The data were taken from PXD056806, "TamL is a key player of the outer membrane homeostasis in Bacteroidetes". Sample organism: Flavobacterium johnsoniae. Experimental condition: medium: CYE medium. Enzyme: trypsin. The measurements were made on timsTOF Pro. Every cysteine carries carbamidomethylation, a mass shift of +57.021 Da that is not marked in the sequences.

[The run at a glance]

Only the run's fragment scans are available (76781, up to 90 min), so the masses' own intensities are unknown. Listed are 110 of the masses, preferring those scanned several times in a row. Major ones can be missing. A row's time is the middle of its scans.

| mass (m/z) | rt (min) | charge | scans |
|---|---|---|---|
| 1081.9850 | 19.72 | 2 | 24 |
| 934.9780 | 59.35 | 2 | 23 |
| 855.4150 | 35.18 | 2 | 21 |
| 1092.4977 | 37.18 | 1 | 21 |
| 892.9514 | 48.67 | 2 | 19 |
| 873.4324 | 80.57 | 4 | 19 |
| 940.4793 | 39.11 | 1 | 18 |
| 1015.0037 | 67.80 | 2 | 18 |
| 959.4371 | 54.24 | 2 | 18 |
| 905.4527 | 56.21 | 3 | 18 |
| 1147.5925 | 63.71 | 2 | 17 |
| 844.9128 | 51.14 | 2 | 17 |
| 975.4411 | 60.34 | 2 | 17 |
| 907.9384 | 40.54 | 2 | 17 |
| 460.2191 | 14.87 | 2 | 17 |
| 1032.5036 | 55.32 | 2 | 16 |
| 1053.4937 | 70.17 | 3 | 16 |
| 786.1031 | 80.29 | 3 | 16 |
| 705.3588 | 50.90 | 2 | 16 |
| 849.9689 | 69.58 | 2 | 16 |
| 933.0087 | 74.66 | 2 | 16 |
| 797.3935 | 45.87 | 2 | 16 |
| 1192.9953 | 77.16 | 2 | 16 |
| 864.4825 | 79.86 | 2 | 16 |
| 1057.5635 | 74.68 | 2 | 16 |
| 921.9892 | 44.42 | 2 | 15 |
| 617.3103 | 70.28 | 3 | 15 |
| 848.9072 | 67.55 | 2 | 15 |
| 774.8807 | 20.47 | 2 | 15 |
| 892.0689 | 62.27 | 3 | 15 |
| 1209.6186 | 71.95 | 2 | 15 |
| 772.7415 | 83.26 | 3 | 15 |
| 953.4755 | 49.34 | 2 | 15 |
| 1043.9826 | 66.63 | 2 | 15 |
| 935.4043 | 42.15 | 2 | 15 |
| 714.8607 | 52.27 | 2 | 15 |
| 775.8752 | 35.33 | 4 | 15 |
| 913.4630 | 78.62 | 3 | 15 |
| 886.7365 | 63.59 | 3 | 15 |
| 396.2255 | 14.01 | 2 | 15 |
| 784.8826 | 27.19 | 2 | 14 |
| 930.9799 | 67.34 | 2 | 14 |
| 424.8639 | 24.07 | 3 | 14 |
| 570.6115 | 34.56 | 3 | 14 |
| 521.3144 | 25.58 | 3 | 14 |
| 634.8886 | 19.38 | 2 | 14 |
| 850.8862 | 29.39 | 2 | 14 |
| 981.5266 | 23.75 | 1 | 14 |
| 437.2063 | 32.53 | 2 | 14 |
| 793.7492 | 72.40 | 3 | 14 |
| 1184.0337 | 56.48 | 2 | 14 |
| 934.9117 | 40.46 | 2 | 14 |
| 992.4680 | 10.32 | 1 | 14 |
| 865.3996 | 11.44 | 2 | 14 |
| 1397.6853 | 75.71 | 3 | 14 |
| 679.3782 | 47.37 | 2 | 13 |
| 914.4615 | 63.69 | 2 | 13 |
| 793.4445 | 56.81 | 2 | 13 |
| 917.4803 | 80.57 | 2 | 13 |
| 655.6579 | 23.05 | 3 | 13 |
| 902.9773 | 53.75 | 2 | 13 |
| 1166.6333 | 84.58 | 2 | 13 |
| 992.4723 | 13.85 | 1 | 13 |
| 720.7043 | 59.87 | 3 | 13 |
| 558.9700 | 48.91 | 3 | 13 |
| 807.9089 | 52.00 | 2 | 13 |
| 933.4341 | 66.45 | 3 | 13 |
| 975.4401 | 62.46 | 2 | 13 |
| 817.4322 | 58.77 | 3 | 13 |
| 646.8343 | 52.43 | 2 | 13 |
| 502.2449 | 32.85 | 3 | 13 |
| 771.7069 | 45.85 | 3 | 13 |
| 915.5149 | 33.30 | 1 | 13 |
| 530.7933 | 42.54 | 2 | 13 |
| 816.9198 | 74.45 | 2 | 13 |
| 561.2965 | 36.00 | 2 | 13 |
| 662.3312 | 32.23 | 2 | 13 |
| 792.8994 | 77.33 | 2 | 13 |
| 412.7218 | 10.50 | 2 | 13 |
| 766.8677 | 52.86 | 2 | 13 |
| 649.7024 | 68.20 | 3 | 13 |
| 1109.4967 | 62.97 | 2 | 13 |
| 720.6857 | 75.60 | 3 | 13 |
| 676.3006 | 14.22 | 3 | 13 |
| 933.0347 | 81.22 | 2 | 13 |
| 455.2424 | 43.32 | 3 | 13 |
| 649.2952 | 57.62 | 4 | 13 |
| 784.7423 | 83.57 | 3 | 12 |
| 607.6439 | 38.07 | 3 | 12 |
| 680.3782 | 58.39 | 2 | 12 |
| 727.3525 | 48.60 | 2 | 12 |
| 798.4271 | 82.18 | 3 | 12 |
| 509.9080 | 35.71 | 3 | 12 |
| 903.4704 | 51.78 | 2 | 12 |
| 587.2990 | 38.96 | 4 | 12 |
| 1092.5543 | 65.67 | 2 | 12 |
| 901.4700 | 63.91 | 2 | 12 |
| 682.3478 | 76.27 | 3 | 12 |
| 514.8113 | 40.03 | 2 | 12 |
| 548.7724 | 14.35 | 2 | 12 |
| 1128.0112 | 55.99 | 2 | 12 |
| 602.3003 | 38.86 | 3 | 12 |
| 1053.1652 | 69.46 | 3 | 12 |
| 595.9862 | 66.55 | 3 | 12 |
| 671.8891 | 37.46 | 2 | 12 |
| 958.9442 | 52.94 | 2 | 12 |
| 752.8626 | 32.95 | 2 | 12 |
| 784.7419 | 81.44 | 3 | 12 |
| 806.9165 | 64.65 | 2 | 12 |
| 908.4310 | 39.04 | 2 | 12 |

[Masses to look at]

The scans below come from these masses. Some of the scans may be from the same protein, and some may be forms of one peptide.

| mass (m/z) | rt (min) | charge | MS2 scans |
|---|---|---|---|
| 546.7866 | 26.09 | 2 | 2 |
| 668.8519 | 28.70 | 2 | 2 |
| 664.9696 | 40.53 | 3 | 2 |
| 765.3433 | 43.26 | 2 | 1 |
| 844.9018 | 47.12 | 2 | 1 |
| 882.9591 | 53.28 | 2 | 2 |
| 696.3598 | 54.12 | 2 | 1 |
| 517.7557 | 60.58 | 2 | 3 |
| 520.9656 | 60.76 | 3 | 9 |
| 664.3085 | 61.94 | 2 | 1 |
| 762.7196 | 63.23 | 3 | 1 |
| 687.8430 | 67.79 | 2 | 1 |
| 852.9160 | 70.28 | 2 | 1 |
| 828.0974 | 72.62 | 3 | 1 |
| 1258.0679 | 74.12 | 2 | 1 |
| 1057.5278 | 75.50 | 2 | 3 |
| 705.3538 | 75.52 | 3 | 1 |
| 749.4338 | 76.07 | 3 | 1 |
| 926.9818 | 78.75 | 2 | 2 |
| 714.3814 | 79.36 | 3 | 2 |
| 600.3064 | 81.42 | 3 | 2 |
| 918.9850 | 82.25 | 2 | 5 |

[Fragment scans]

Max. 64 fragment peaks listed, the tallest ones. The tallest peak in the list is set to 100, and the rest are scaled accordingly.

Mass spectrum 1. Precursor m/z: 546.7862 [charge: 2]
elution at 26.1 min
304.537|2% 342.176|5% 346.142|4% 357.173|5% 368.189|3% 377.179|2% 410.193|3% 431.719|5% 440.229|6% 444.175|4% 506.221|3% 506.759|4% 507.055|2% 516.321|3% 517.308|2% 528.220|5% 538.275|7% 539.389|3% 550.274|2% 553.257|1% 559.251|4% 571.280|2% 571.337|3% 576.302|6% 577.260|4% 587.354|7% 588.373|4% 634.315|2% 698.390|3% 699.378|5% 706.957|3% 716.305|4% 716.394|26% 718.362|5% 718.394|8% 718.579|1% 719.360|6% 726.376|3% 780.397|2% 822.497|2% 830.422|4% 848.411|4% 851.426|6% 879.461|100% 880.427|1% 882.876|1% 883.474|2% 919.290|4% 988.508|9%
Best match: NVYEANVGVK
Assignment confidence: highly likely, 90%
Peak annotations: 516.32 = y(5), 587.35 = y(6), 716.39 = y(7), 879.46 = y(8), 440.23 = y(8)++, 377.18 = b(3), 506.22 = b(4), 577.26 = b(5), 698.39 = y(7)-H2O, 699.38 = y(7)-NH3, 431.72 = y(8)-NH3++, 559.25 = b(5)-H2O, 538.28 = parent-NH3++, 342.18 = int ANVG

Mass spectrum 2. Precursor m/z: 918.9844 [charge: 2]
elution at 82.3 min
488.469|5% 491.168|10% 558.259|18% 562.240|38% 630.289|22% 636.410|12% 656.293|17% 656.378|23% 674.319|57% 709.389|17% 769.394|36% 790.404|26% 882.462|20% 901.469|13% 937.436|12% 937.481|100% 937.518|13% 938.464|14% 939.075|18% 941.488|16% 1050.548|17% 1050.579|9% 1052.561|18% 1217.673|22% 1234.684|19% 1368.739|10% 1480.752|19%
Best match: AATIDMAIIPMLAGSSFK
Assignment confidence: highly likely, 90%
Peak annotations: 709.39 = y(7), 937.48 = y(9), 1234.68 = y(12), 1480.75 = y(14), 674.32 = b(7), 1217.67 = y(12)-NH3, 769.39 = b(8)-H2O

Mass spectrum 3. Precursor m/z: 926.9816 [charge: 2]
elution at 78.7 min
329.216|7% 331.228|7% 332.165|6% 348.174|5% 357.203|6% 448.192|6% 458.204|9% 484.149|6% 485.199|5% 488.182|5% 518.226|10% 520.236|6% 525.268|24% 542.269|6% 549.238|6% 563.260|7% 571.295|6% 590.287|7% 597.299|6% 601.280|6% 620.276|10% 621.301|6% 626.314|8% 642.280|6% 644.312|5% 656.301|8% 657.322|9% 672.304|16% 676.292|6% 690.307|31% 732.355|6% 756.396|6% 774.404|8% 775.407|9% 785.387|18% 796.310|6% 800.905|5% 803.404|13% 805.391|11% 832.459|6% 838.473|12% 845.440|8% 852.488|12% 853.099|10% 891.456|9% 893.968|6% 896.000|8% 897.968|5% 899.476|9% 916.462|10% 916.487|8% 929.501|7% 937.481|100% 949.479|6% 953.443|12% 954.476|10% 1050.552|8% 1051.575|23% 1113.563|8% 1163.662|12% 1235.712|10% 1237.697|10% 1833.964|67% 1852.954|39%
Best match: AATIDM[+15.9949]AIIPMLAGSSFK
Assignment confidence: highly likely, 90%
Peak annotations: 525.27 = y(5), 937.48 = y(9), 1050.55 = y(10), 1163.66 = y(11), 891.46 = y(17)++, 690.31 = b(7), 803.40 = b(8), 916.49 = b(9), 626.31 = b(7)-CH4SO, 672.30 = b(7)-H2O, 785.39 = b(8)-H2O, 852.49 = b(9)-CH4SO, 775.41 = a(8), 1852.95 = parent, 332.17 = int M[+15.9949]AI

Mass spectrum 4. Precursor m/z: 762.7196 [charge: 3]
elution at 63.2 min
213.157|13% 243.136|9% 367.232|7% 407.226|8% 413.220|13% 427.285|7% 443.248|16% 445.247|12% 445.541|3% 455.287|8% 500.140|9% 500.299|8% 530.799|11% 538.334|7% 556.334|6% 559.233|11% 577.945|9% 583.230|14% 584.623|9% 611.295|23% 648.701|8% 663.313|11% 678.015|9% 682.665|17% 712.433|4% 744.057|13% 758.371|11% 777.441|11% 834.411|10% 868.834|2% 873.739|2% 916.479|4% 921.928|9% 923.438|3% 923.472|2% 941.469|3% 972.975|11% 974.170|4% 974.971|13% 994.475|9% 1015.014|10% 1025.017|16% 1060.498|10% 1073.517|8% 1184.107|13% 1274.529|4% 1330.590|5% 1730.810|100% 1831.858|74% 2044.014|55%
Best match: IEVITPEENM[+15.9949]GDIVGDLNRR
Assignment confidence: about even, 60%
Other contenders: other - about even, 40%
Peak annotations: 1730.81 = y(15), 1831.86 = y(16), 972.98 = y(17)++, 2044.01 = y(18), 243.14 = b(2), 455.29 = b(4), 556.33 = b(5), 443.25 = int EVIT

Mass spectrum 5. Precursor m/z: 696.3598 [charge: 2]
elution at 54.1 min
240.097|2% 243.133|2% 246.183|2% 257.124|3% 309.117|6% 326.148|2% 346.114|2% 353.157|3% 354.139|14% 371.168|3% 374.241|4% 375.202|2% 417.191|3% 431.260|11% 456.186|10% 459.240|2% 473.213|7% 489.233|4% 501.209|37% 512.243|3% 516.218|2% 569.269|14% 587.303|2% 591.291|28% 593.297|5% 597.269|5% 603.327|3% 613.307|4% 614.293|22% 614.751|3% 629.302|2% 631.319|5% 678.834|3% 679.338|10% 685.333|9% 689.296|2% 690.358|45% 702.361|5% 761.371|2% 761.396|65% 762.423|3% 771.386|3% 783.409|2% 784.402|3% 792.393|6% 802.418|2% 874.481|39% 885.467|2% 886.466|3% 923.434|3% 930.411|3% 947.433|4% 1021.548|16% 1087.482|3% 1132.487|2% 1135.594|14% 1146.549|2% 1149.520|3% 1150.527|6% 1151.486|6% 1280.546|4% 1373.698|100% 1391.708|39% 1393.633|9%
Best match: QGANFLAVCGQVK
Assignment confidence: almost certain, 99%
Peak annotations: 246.18 = y(2), 374.24 = y(3), 431.26 = y(4), 591.29 = y(5), 690.36 = y(6), 761.40 = y(7), 874.48 = y(8), 1021.55 = y(9), 1135.59 = y(10), 257.12 = b(3), 371.17 = b(4), 631.32 = b(6), 702.36 = b(7), 1146.55 = b(11), 240.10 = b(3)-NH3, 353.16 = b(4)-H2O, 354.14 = b(4)-NH3, 501.21 = b(5)-NH3, 613.31 = b(6)-H2O, 614.29 = b(6)-NH3, 685.33 = b(7)-NH3, 783.41 = b(8)-H2O, 784.40 = b(8)-NH3, 603.33 = a(6), 1391.71 = parent, 375.20 = int NFL

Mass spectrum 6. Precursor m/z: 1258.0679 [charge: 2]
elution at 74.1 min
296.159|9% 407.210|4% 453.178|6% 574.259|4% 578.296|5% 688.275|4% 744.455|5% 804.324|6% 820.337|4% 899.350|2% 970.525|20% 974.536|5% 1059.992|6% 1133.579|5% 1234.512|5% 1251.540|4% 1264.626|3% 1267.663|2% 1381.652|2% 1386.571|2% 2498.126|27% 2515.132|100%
Best match: MSLNQMDMNSVMYPEITGPQTK
Assignment confidence: about even, 60%
Other contenders: other - about even, 40%
Peak annotations: 970.53 = y(9), 1133.58 = y(10), 1264.63 = y(11), 574.26 = b(5), 820.34 = b(7), 1251.54 = b(11), 688.28 = b(6)-NH3, 1234.51 = b(11)-NH3, 2515.13 = parent

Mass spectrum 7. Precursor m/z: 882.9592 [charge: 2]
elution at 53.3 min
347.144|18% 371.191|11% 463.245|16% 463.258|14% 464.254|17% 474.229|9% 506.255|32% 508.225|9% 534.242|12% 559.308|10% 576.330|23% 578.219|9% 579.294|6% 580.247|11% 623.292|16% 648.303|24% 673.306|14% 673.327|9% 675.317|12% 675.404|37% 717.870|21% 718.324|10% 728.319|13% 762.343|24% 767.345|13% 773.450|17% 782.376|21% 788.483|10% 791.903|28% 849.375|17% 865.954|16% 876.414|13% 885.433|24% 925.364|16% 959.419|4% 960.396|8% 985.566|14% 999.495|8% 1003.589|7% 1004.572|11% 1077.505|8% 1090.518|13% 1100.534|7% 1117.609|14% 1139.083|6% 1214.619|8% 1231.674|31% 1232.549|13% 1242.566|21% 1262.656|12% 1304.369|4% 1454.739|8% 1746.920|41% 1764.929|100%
Best match: ALEGYNNSQLVLNTTK
Assignment confidence: almost certain, 99%
Peak annotations: 463.25 = y(4), 576.33 = y(5), 675.40 = y(6), 788.48 = y(7), 1003.59 = y(9), 1117.61 = y(10), 559.31 = y(10)++, 1231.67 = y(11), 371.19 = b(4), 648.30 = b(6), 762.34 = b(7), 849.38 = b(8), 1090.52 = b(10), 985.57 = y(9)-H2O, 1214.62 = y(11)-NH3, 717.87 = y(13)-NH3++, 782.38 = y(14)-NH3++, 959.42 = b(9)-H2O, 960.40 = b(9)-NH3

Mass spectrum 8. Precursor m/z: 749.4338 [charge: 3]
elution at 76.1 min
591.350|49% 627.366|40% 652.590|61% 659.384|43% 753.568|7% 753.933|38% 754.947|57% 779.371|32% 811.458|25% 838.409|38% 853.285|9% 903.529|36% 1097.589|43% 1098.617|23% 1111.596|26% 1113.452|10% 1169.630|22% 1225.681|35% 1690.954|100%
Best match: ESLLLAIPAIQPVQNENLKR
Assignment confidence: highly likely, 90%
Peak annotations: 659.38 = y(5), 1097.59 = y(9), 1225.68 = y(10), 753.93 = y(13)++, 1690.95 = y(15), 627.37 = b(6)

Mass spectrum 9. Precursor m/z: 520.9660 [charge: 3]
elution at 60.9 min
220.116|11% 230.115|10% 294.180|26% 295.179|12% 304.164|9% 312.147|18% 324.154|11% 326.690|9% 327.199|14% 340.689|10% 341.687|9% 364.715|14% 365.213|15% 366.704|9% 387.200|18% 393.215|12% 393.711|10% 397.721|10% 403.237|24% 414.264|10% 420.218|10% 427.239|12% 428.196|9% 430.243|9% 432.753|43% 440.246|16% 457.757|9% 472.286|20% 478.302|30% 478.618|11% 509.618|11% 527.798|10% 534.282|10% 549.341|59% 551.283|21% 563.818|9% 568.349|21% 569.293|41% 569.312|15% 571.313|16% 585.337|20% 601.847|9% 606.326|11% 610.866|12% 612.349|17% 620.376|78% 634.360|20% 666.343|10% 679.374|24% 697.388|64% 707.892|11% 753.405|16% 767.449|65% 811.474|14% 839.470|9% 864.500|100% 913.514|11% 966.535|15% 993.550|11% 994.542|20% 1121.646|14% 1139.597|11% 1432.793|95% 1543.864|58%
Best match: KPDVKEPFAALAFK
Assignment confidence: almost certain, 99%
Peak annotations: 294.18 = y(2), 365.21 = y(3), 478.30 = y(4), 549.34 = y(5), 620.38 = y(6), 767.45 = y(7), 864.50 = y(8), 432.75 = y(8)++, 993.55 = y(9), 1121.65 = y(10), 610.87 = y(11)++, 1432.79 = y(13), 440.25 = b(4), 568.35 = b(5), 697.39 = b(6), 397.72 = b(7)++, 634.36 = b(12)++, 707.89 = b(13)++, 601.85 = y(11)-H2O++, 324.15 = b(3)-NH3, 679.37 = b(6)-H2O, 340.69 = b(6)-NH3++, 994.54 = b(9)-H2O, 403.24 = int FAAL, 569.29 = int PDVKE, 666.34 = int PDVKEP

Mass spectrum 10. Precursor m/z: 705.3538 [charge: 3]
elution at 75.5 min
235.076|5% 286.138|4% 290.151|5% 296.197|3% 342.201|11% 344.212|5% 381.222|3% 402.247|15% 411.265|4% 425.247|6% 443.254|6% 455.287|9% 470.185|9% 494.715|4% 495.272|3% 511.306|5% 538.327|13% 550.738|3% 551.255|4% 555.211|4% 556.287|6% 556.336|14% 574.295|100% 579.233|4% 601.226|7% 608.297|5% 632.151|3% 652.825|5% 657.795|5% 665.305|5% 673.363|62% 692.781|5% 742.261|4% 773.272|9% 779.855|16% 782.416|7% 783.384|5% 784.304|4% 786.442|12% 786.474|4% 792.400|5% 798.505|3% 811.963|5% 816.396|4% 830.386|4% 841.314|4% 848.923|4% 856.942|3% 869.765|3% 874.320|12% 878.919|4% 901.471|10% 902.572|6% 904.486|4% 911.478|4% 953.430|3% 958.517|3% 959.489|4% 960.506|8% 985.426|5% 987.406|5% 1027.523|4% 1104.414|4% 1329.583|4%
Best match: IEVITPEENMGDIVGDLNR
Assignment confidence: almost certain, 99%
Peak annotations: 402.25 = y(3), 574.30 = y(5), 673.36 = y(6), 786.44 = y(7), 901.47 = y(8), 779.86 = y(14)++, 830.39 = y(15)++, 342.20 = b(3), 455.29 = b(4), 556.34 = b(5), 782.42 = b(7), 911.48 = b(8), 556.29 = y(5)-H2O, 538.33 = b(5)-H2O, 286.14 = int GDI, 470.19 = int PEEN, 601.23 = int PEENM

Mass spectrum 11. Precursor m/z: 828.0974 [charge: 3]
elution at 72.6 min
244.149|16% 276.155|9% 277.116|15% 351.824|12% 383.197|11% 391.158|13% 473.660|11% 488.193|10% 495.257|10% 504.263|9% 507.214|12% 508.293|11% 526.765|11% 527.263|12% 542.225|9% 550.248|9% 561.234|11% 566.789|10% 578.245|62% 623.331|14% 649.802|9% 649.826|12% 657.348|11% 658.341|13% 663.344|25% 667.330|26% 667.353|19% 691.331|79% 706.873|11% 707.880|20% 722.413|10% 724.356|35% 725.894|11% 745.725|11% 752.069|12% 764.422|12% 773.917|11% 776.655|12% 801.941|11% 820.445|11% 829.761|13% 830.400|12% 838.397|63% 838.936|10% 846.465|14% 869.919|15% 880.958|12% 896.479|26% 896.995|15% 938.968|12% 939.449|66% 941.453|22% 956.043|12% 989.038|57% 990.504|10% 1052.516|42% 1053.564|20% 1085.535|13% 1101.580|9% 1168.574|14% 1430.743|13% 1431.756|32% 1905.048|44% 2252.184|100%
Best match: TEFEAITNKPISVITNGYDIEK
Assignment confidence: almost certain, 99%
Peak annotations: 276.16 = y(2), 504.26 = y(4), 667.33 = y(5), 724.36 = y(6), 838.40 = y(7), 939.45 = y(8), 1052.52 = y(9), 526.77 = y(9)++, 896.48 = y(16)++, 1905.05 = y(17), 2252.18 = y(20), 507.21 = b(4), 578.25 = b(5), 691.33 = b(6), 1430.74 = b(13), 1168.57 = b(21)++, 667.35 = y(12)-H2O++, 1431.76 = y(13)-NH3, 657.35 = b(12)-H2O++, 706.87 = b(13)-H2O++, 550.25 = a(5), 277.12 = int EF, 527.26 = y(9)++ M+1

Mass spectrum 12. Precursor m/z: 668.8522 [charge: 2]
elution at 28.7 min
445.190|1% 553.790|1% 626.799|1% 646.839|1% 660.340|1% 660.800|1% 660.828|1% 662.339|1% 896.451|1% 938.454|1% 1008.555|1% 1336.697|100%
Best match: RGDVIGYVGSTGR
Assignment confidence: about even, 60%
Other contenders: other - about even, 40%
Peak annotations: 1008.56 = y(10), 660.34 = parent-NH3++, 1336.70 = parent

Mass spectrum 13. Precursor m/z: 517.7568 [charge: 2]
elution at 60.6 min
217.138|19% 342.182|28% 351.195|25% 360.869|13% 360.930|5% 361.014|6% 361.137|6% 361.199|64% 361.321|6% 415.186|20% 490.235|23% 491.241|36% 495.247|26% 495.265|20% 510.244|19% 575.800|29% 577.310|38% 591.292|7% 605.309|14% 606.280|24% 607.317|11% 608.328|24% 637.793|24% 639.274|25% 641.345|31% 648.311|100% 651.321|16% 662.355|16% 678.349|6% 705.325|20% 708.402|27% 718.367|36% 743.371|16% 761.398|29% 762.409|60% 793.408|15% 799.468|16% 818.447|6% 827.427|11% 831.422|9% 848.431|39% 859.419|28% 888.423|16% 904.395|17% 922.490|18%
Best match: WSIGTEWR
Assignment confidence: almost certain, 99%
Peak annotations: 361.20 = y(2), 591.29 = y(4), 648.31 = y(5), 761.40 = y(6), 848.43 = y(7)

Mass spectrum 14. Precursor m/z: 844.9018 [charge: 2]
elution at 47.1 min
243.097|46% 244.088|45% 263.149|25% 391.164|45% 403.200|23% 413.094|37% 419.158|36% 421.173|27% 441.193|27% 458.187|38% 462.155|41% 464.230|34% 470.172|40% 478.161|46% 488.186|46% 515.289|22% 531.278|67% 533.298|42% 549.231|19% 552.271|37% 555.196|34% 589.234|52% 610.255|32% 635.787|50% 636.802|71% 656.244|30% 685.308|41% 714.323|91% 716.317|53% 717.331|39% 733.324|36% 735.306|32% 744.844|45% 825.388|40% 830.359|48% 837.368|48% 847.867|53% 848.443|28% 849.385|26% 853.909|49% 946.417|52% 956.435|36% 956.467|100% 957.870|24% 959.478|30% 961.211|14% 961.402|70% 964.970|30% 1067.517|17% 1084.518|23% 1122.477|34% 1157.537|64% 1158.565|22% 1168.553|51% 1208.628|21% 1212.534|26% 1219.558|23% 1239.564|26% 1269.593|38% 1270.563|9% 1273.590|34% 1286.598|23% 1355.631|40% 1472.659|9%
Best match: SIMAENSPYYETGVK
Assignment confidence: highly likely, 90%
Peak annotations: 533.30 = y(5), 956.47 = y(8), 1157.54 = y(10), 1286.60 = y(11), 744.84 = y(13)++, 403.20 = b(4), 733.32 = b(7), 830.36 = b(8), 515.29 = y(5)-H2O
Likely also present: ADMTSTQIEYSAMSR (2+, m/z 845.87): 419.16 = b(4), 464.23 = y(4), 714.32 = y(6), 1084.52 = y(9)

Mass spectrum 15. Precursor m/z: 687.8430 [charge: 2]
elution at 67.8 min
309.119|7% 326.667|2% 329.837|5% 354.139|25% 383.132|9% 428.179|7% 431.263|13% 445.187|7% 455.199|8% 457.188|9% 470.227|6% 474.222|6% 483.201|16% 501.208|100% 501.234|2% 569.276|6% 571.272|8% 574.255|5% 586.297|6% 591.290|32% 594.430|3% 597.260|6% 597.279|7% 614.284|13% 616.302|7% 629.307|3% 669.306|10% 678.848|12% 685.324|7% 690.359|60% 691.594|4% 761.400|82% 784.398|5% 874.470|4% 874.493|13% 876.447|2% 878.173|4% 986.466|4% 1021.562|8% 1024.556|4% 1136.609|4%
Compared with scan 5, this peptide measures about 17.03 Da lighter. Shared peaks include that scan's y(4), y(5), y(6), y(7), y(8) and y(9). Moved by the same mass: that scan's b(4) to 354.14, b(6) to 614.28, b(7) to 685.32.
Best match: [-17.0265]-QGANFLAVCGQVK
Assignment confidence: almost certain, 99%
Peak annotations: 431.26 = y(4), 591.29 = y(5), 690.36 = y(6), 761.40 = y(7), 874.49 = y(8), 1021.56 = y(9), 354.14 = b(4), 501.21 = b(5), 614.28 = b(6), 685.32 = b(7), 784.40 = b(8), 574.26 = y(5)-NH3, 483.20 = b(5)-H2O, 597.26 = b(6)-NH3, 586.30 = a(6), 678.85 = parent-H2O++, 445.19 = int VCGQ

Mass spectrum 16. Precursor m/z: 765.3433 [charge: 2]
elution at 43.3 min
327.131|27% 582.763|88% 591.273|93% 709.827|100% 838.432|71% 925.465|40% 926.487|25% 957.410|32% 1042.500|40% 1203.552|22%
Best match: YYYDSENLAYTK
Assignment confidence: highly likely, 90%
Peak annotations: 838.43 = y(7), 925.47 = y(8), 1203.55 = y(10), 327.13 = b(2)

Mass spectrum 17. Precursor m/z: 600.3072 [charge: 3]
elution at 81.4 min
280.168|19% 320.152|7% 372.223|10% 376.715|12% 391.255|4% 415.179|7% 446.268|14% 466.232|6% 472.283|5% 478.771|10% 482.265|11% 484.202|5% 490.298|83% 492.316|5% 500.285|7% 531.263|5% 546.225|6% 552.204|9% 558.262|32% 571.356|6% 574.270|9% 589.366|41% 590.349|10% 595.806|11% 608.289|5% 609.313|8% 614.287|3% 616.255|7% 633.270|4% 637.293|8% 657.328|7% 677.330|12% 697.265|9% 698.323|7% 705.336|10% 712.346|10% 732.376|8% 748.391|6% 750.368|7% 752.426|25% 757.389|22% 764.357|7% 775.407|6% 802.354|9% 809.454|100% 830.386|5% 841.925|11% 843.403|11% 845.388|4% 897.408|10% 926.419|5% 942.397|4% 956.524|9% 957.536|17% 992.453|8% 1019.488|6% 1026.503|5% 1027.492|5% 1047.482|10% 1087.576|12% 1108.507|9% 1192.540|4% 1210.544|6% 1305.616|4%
Best match: ADVPLSEMFGYVTTLR
Assignment confidence: highly likely, 90%
Peak annotations: 490.30 = y(4), 589.37 = y(5), 752.43 = y(6), 376.72 = y(6)++, 809.45 = y(7), 956.52 = y(8), 478.77 = y(8)++, 1087.58 = y(9), 757.39 = y(13)++, 712.35 = b(7), 843.40 = b(8), 1047.48 = b(10), 1210.54 = b(11), 372.22 = y(3)-NH3, 472.28 = y(4)-H2O, 571.36 = y(5)-H2O, 748.39 = y(13)-H2O++, 1192.54 = b(11)-H2O, 1019.49 = a(10), 558.26 = int PLSEM

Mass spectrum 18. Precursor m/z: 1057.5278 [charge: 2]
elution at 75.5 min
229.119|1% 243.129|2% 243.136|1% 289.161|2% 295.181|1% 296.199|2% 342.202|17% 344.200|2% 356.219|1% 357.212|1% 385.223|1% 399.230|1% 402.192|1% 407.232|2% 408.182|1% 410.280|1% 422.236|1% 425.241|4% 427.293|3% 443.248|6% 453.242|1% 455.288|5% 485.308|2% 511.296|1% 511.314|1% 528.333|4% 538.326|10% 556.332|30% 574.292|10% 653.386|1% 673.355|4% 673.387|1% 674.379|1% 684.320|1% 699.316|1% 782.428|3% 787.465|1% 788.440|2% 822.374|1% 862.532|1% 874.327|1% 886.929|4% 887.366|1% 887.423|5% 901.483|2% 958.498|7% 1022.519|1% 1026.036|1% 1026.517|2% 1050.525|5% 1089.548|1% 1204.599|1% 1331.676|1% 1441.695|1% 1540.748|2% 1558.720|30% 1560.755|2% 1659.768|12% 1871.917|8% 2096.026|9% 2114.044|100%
The same neutral mass as scan 10, at another charge and at about the same time. Recurring here: scan 10's b(3), b(4), b(5), b(7), y(5), y(6) and y(8).
Best match: IEVITPEENMGDIVGDLNR
Assignment confidence: almost certain, 99%
Peak annotations: 289.16 = y(2), 574.29 = y(5), 673.36 = y(6), 901.48 = y(8), 958.50 = y(9), 1089.55 = y(10), 1558.72 = y(14), 1659.77 = y(15), 886.93 = y(16)++, 1871.92 = y(17), 243.14 = b(2), 342.20 = b(3), 455.29 = b(4), 556.33 = b(5), 653.39 = b(6), 782.43 = b(7), 1441.70 = b(13), 1540.75 = b(14), 385.22 = y(3)-NH3, 538.33 = b(5)-H2O, 427.29 = a(4), 2114.04 = parent, 229.12 = int EV, 443.25 = int EVIT, 887.42 = y(16)++ M+1

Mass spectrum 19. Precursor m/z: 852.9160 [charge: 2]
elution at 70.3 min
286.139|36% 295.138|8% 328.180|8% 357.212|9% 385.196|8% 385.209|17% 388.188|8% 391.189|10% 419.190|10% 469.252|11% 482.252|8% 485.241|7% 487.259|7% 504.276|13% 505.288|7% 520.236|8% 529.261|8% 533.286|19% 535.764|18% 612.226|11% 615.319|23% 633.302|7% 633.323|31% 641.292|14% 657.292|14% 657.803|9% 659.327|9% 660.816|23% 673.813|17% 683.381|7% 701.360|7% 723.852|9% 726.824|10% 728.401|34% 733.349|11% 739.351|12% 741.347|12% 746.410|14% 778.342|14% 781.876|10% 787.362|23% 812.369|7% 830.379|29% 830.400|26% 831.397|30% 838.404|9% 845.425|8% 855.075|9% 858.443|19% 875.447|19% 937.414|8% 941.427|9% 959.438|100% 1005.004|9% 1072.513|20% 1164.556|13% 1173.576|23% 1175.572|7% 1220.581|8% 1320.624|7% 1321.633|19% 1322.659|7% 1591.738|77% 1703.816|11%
Best match: GDIVFTIEPADEVDGK
Assignment confidence: highly likely, 90%
Peak annotations: 733.35 = y(7), 830.38 = y(8), 959.44 = y(9), 1072.51 = y(10), 1173.58 = y(11), 1320.62 = y(12), 660.82 = y(12)++, 286.14 = b(3), 385.21 = b(4), 633.32 = b(6), 746.41 = b(7), 875.45 = b(8), 529.26 = y(5)-H2O, 812.37 = y(8)-H2O, 941.43 = y(9)-H2O, 701.36 = y(13)-H2O++, 615.32 = b(6)-H2O, 728.40 = b(7)-H2O, 357.21 = a(4)

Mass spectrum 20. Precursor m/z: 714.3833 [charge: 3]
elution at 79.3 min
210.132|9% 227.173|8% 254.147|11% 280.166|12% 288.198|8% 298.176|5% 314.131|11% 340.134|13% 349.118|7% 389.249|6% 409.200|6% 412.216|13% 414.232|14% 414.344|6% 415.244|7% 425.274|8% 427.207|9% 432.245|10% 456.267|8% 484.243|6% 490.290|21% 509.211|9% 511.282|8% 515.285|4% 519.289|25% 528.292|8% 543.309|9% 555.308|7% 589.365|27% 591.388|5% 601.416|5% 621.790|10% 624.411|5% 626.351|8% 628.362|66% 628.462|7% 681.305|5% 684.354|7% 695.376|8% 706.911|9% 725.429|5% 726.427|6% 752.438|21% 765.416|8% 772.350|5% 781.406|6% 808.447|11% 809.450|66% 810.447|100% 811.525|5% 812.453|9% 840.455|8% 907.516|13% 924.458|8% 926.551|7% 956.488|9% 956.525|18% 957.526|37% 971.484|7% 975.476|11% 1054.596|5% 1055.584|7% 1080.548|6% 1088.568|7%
Against scan 17, this peptide measures about 342.23 Da heavier. Shared peaks include scan 17's y(4), y(5), y(6), y(7) and y(8). Moved by the same mass: that scan's b(7) to 1054.60 (b(10) here).
Best match: TIKADVPLSEMFGYVTTLR
Assignment confidence: almost certain, 99%
Peak annotations: 288.20 = y(2), 389.25 = y(3), 490.29 = y(4), 589.37 = y(5), 752.44 = y(6), 809.45 = y(7), 956.53 = y(8), 628.36 = b(6), 725.43 = b(7), 1054.60 = b(10), 511.28 = b(5)-H2O, 907.52 = b(9)-H2O, 519.29 = b(10)-NH3++, 280.17 = int PLS-H2O, 298.18 = int PLS, 414.23 = int KADV

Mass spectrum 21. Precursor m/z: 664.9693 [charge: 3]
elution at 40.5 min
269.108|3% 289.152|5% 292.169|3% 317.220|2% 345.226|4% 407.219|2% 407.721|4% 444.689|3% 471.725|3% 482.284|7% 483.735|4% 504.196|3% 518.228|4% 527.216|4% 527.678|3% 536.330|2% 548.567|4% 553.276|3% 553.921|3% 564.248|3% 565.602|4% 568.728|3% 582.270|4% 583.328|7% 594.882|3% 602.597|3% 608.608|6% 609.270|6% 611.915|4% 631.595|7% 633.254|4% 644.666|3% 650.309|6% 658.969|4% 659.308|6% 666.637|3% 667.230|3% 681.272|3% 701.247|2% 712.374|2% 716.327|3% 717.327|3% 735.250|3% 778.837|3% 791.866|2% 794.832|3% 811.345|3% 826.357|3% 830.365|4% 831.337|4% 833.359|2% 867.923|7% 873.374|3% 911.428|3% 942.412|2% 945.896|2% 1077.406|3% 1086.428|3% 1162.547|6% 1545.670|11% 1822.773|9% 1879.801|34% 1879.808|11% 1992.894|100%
Best match: LGYNDMHGYETETHIGR
Assignment confidence: almost certain, 99%
Peak annotations: 345.23 = y(3), 482.28 = y(4), 583.33 = y(5), 292.17 = y(5)++, 712.37 = y(6), 407.22 = y(7)++, 553.28 = y(9)++, 1162.55 = y(10), 650.31 = y(11)++, 1545.67 = y(13), 830.37 = y(14)++, 1822.77 = y(15), 1879.80 = y(16), 831.34 = b(7), 444.69 = b(8)++, 658.97 = parent-H2O+++, 1992.89 = parent, 659.31 = parent-H2O+++ M+1

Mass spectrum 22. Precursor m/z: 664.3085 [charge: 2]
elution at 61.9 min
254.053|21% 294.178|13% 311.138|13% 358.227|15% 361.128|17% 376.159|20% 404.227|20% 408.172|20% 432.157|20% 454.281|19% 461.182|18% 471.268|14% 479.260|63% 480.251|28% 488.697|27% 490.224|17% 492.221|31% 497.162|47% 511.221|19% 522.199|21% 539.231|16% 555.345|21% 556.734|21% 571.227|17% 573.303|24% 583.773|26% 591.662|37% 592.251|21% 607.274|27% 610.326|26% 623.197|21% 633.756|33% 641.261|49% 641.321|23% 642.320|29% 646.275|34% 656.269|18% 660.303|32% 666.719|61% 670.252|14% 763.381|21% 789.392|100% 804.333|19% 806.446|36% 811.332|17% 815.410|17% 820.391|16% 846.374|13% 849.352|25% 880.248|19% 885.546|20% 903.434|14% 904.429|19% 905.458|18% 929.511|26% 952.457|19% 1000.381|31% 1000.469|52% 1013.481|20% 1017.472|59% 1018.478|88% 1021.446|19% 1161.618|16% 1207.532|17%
Best match: YFNNFYGQFK
Assignment confidence: almost certain, 99%
Peak annotations: 294.18 = y(2), 479.26 = y(4), 642.32 = y(5), 789.39 = y(6), 903.43 = y(7), 1017.47 = y(8), 311.14 = b(2), 849.35 = b(6), 404.23 = y(3)-H2O, 522.20 = b(4)-NH3, 376.16 = int FNN

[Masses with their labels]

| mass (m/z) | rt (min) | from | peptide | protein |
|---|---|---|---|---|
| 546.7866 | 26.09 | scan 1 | NVYEANVGVK | Beta-barrel porin-2, OmpL-like. bbp2 (A5FIH3) |
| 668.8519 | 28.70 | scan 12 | RGDVIGYVGSTGR (uncertain) | Peptidase family M23 (A0A1M6S391), if the peptide is right |
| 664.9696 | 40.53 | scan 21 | LGYNDMHGYETETHIGR | Multicopper oxidase, type 3 (A5FFC4) |
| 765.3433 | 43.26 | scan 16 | YYYDSENLAYTK | Peptidase family M23 (A0A1M6S391) |
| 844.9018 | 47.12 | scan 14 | SIMAENSPYYETGVK | Beta-barrel porin-2, OmpL-like. bbp2 (A5FIH3) |
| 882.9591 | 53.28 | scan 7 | ALEGYNNSQLVLNTTK | Peptidase family M23 (A0A1M6S391) |
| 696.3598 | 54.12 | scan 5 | QGANFLAVCGQVK | fusA |
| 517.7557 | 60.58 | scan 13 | WSIGTEWR | Multicopper oxidase, type 3 (A5FFC4) |
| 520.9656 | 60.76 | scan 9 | KPDVKEPFAALAFK | fusA |
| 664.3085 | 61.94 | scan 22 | YFNNFYGQFK | Beta-barrel porin-2, OmpL-like. bbp2 (A5FIH3) |
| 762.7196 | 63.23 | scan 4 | IEVITPEENM[+15.9949]GDIVGDLNRR (uncertain) | fusA, if the peptide is right |
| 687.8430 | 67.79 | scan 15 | [-17.0265]-QGANFLAVCGQVK | fusA |
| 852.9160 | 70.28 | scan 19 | GDIVFTIEPADEVDGK | fusA |
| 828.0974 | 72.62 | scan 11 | TEFEAITNKPISVITNGYDIEK | Glycosyltransferase Family 4 (A0A1M5NYJ2) |
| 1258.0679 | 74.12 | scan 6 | MSLNQMDMNSVMYPEITGPQTK (uncertain) | Multicopper oxidase, type 3 (A5FFC4), if the peptide is right |
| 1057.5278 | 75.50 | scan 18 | IEVITPEENMGDIVGDLNR | fusA |
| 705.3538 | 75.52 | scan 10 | IEVITPEENMGDIVGDLNR | fusA |
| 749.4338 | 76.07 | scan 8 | ESLLLAIPAIQPVQNENLKR | Peptidase family M23 (A0A1M6S391) |
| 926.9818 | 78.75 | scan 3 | AATIDM[+15.9949]AIIPMLAGSSFK | fusA |
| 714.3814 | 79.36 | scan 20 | TIKADVPLSEMFGYVTTLR | fusA |
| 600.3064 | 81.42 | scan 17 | ADVPLSEMFGYVTTLR | fusA |
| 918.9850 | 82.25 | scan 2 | AATIDMAIIPMLAGSSFK | fusA |

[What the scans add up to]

- Scans 1, 14 and 22: 3 peptides of Beta-barrel porin-2, OmpL-like. bbp2 (Fjoh_1972, A5FIH3). These scans cover residues 103-112, 146-160 and 227-236 of its 359 residues.
- Scans 2, 3, 5, 9, 10, 15, 17, 18, 19 and 20: 7 peptides of Elongation factor G (fusA, A0A1M5L9A9). These scans cover residues 151-163, 259-276, 321-334, 526-541, 631-649 and 665-683 of its 718 residues. Scan 4 may belong here too.
- Scans 7, 8 and 16: 3 peptides of Peptidase family M23 (SAMN05444388_113100, A0A1M6S391). These scans cover residues 6-17, 123-138 and 165-184 of its 325 residues. Scan 12 may belong here too.
- Scans 13 and 21: 2 peptides of Multicopper oxidase, type 3 (Fjoh_3078, A5FFC4). These scans cover residues 721-745 of its 871 residues. Scan 6 may belong here too.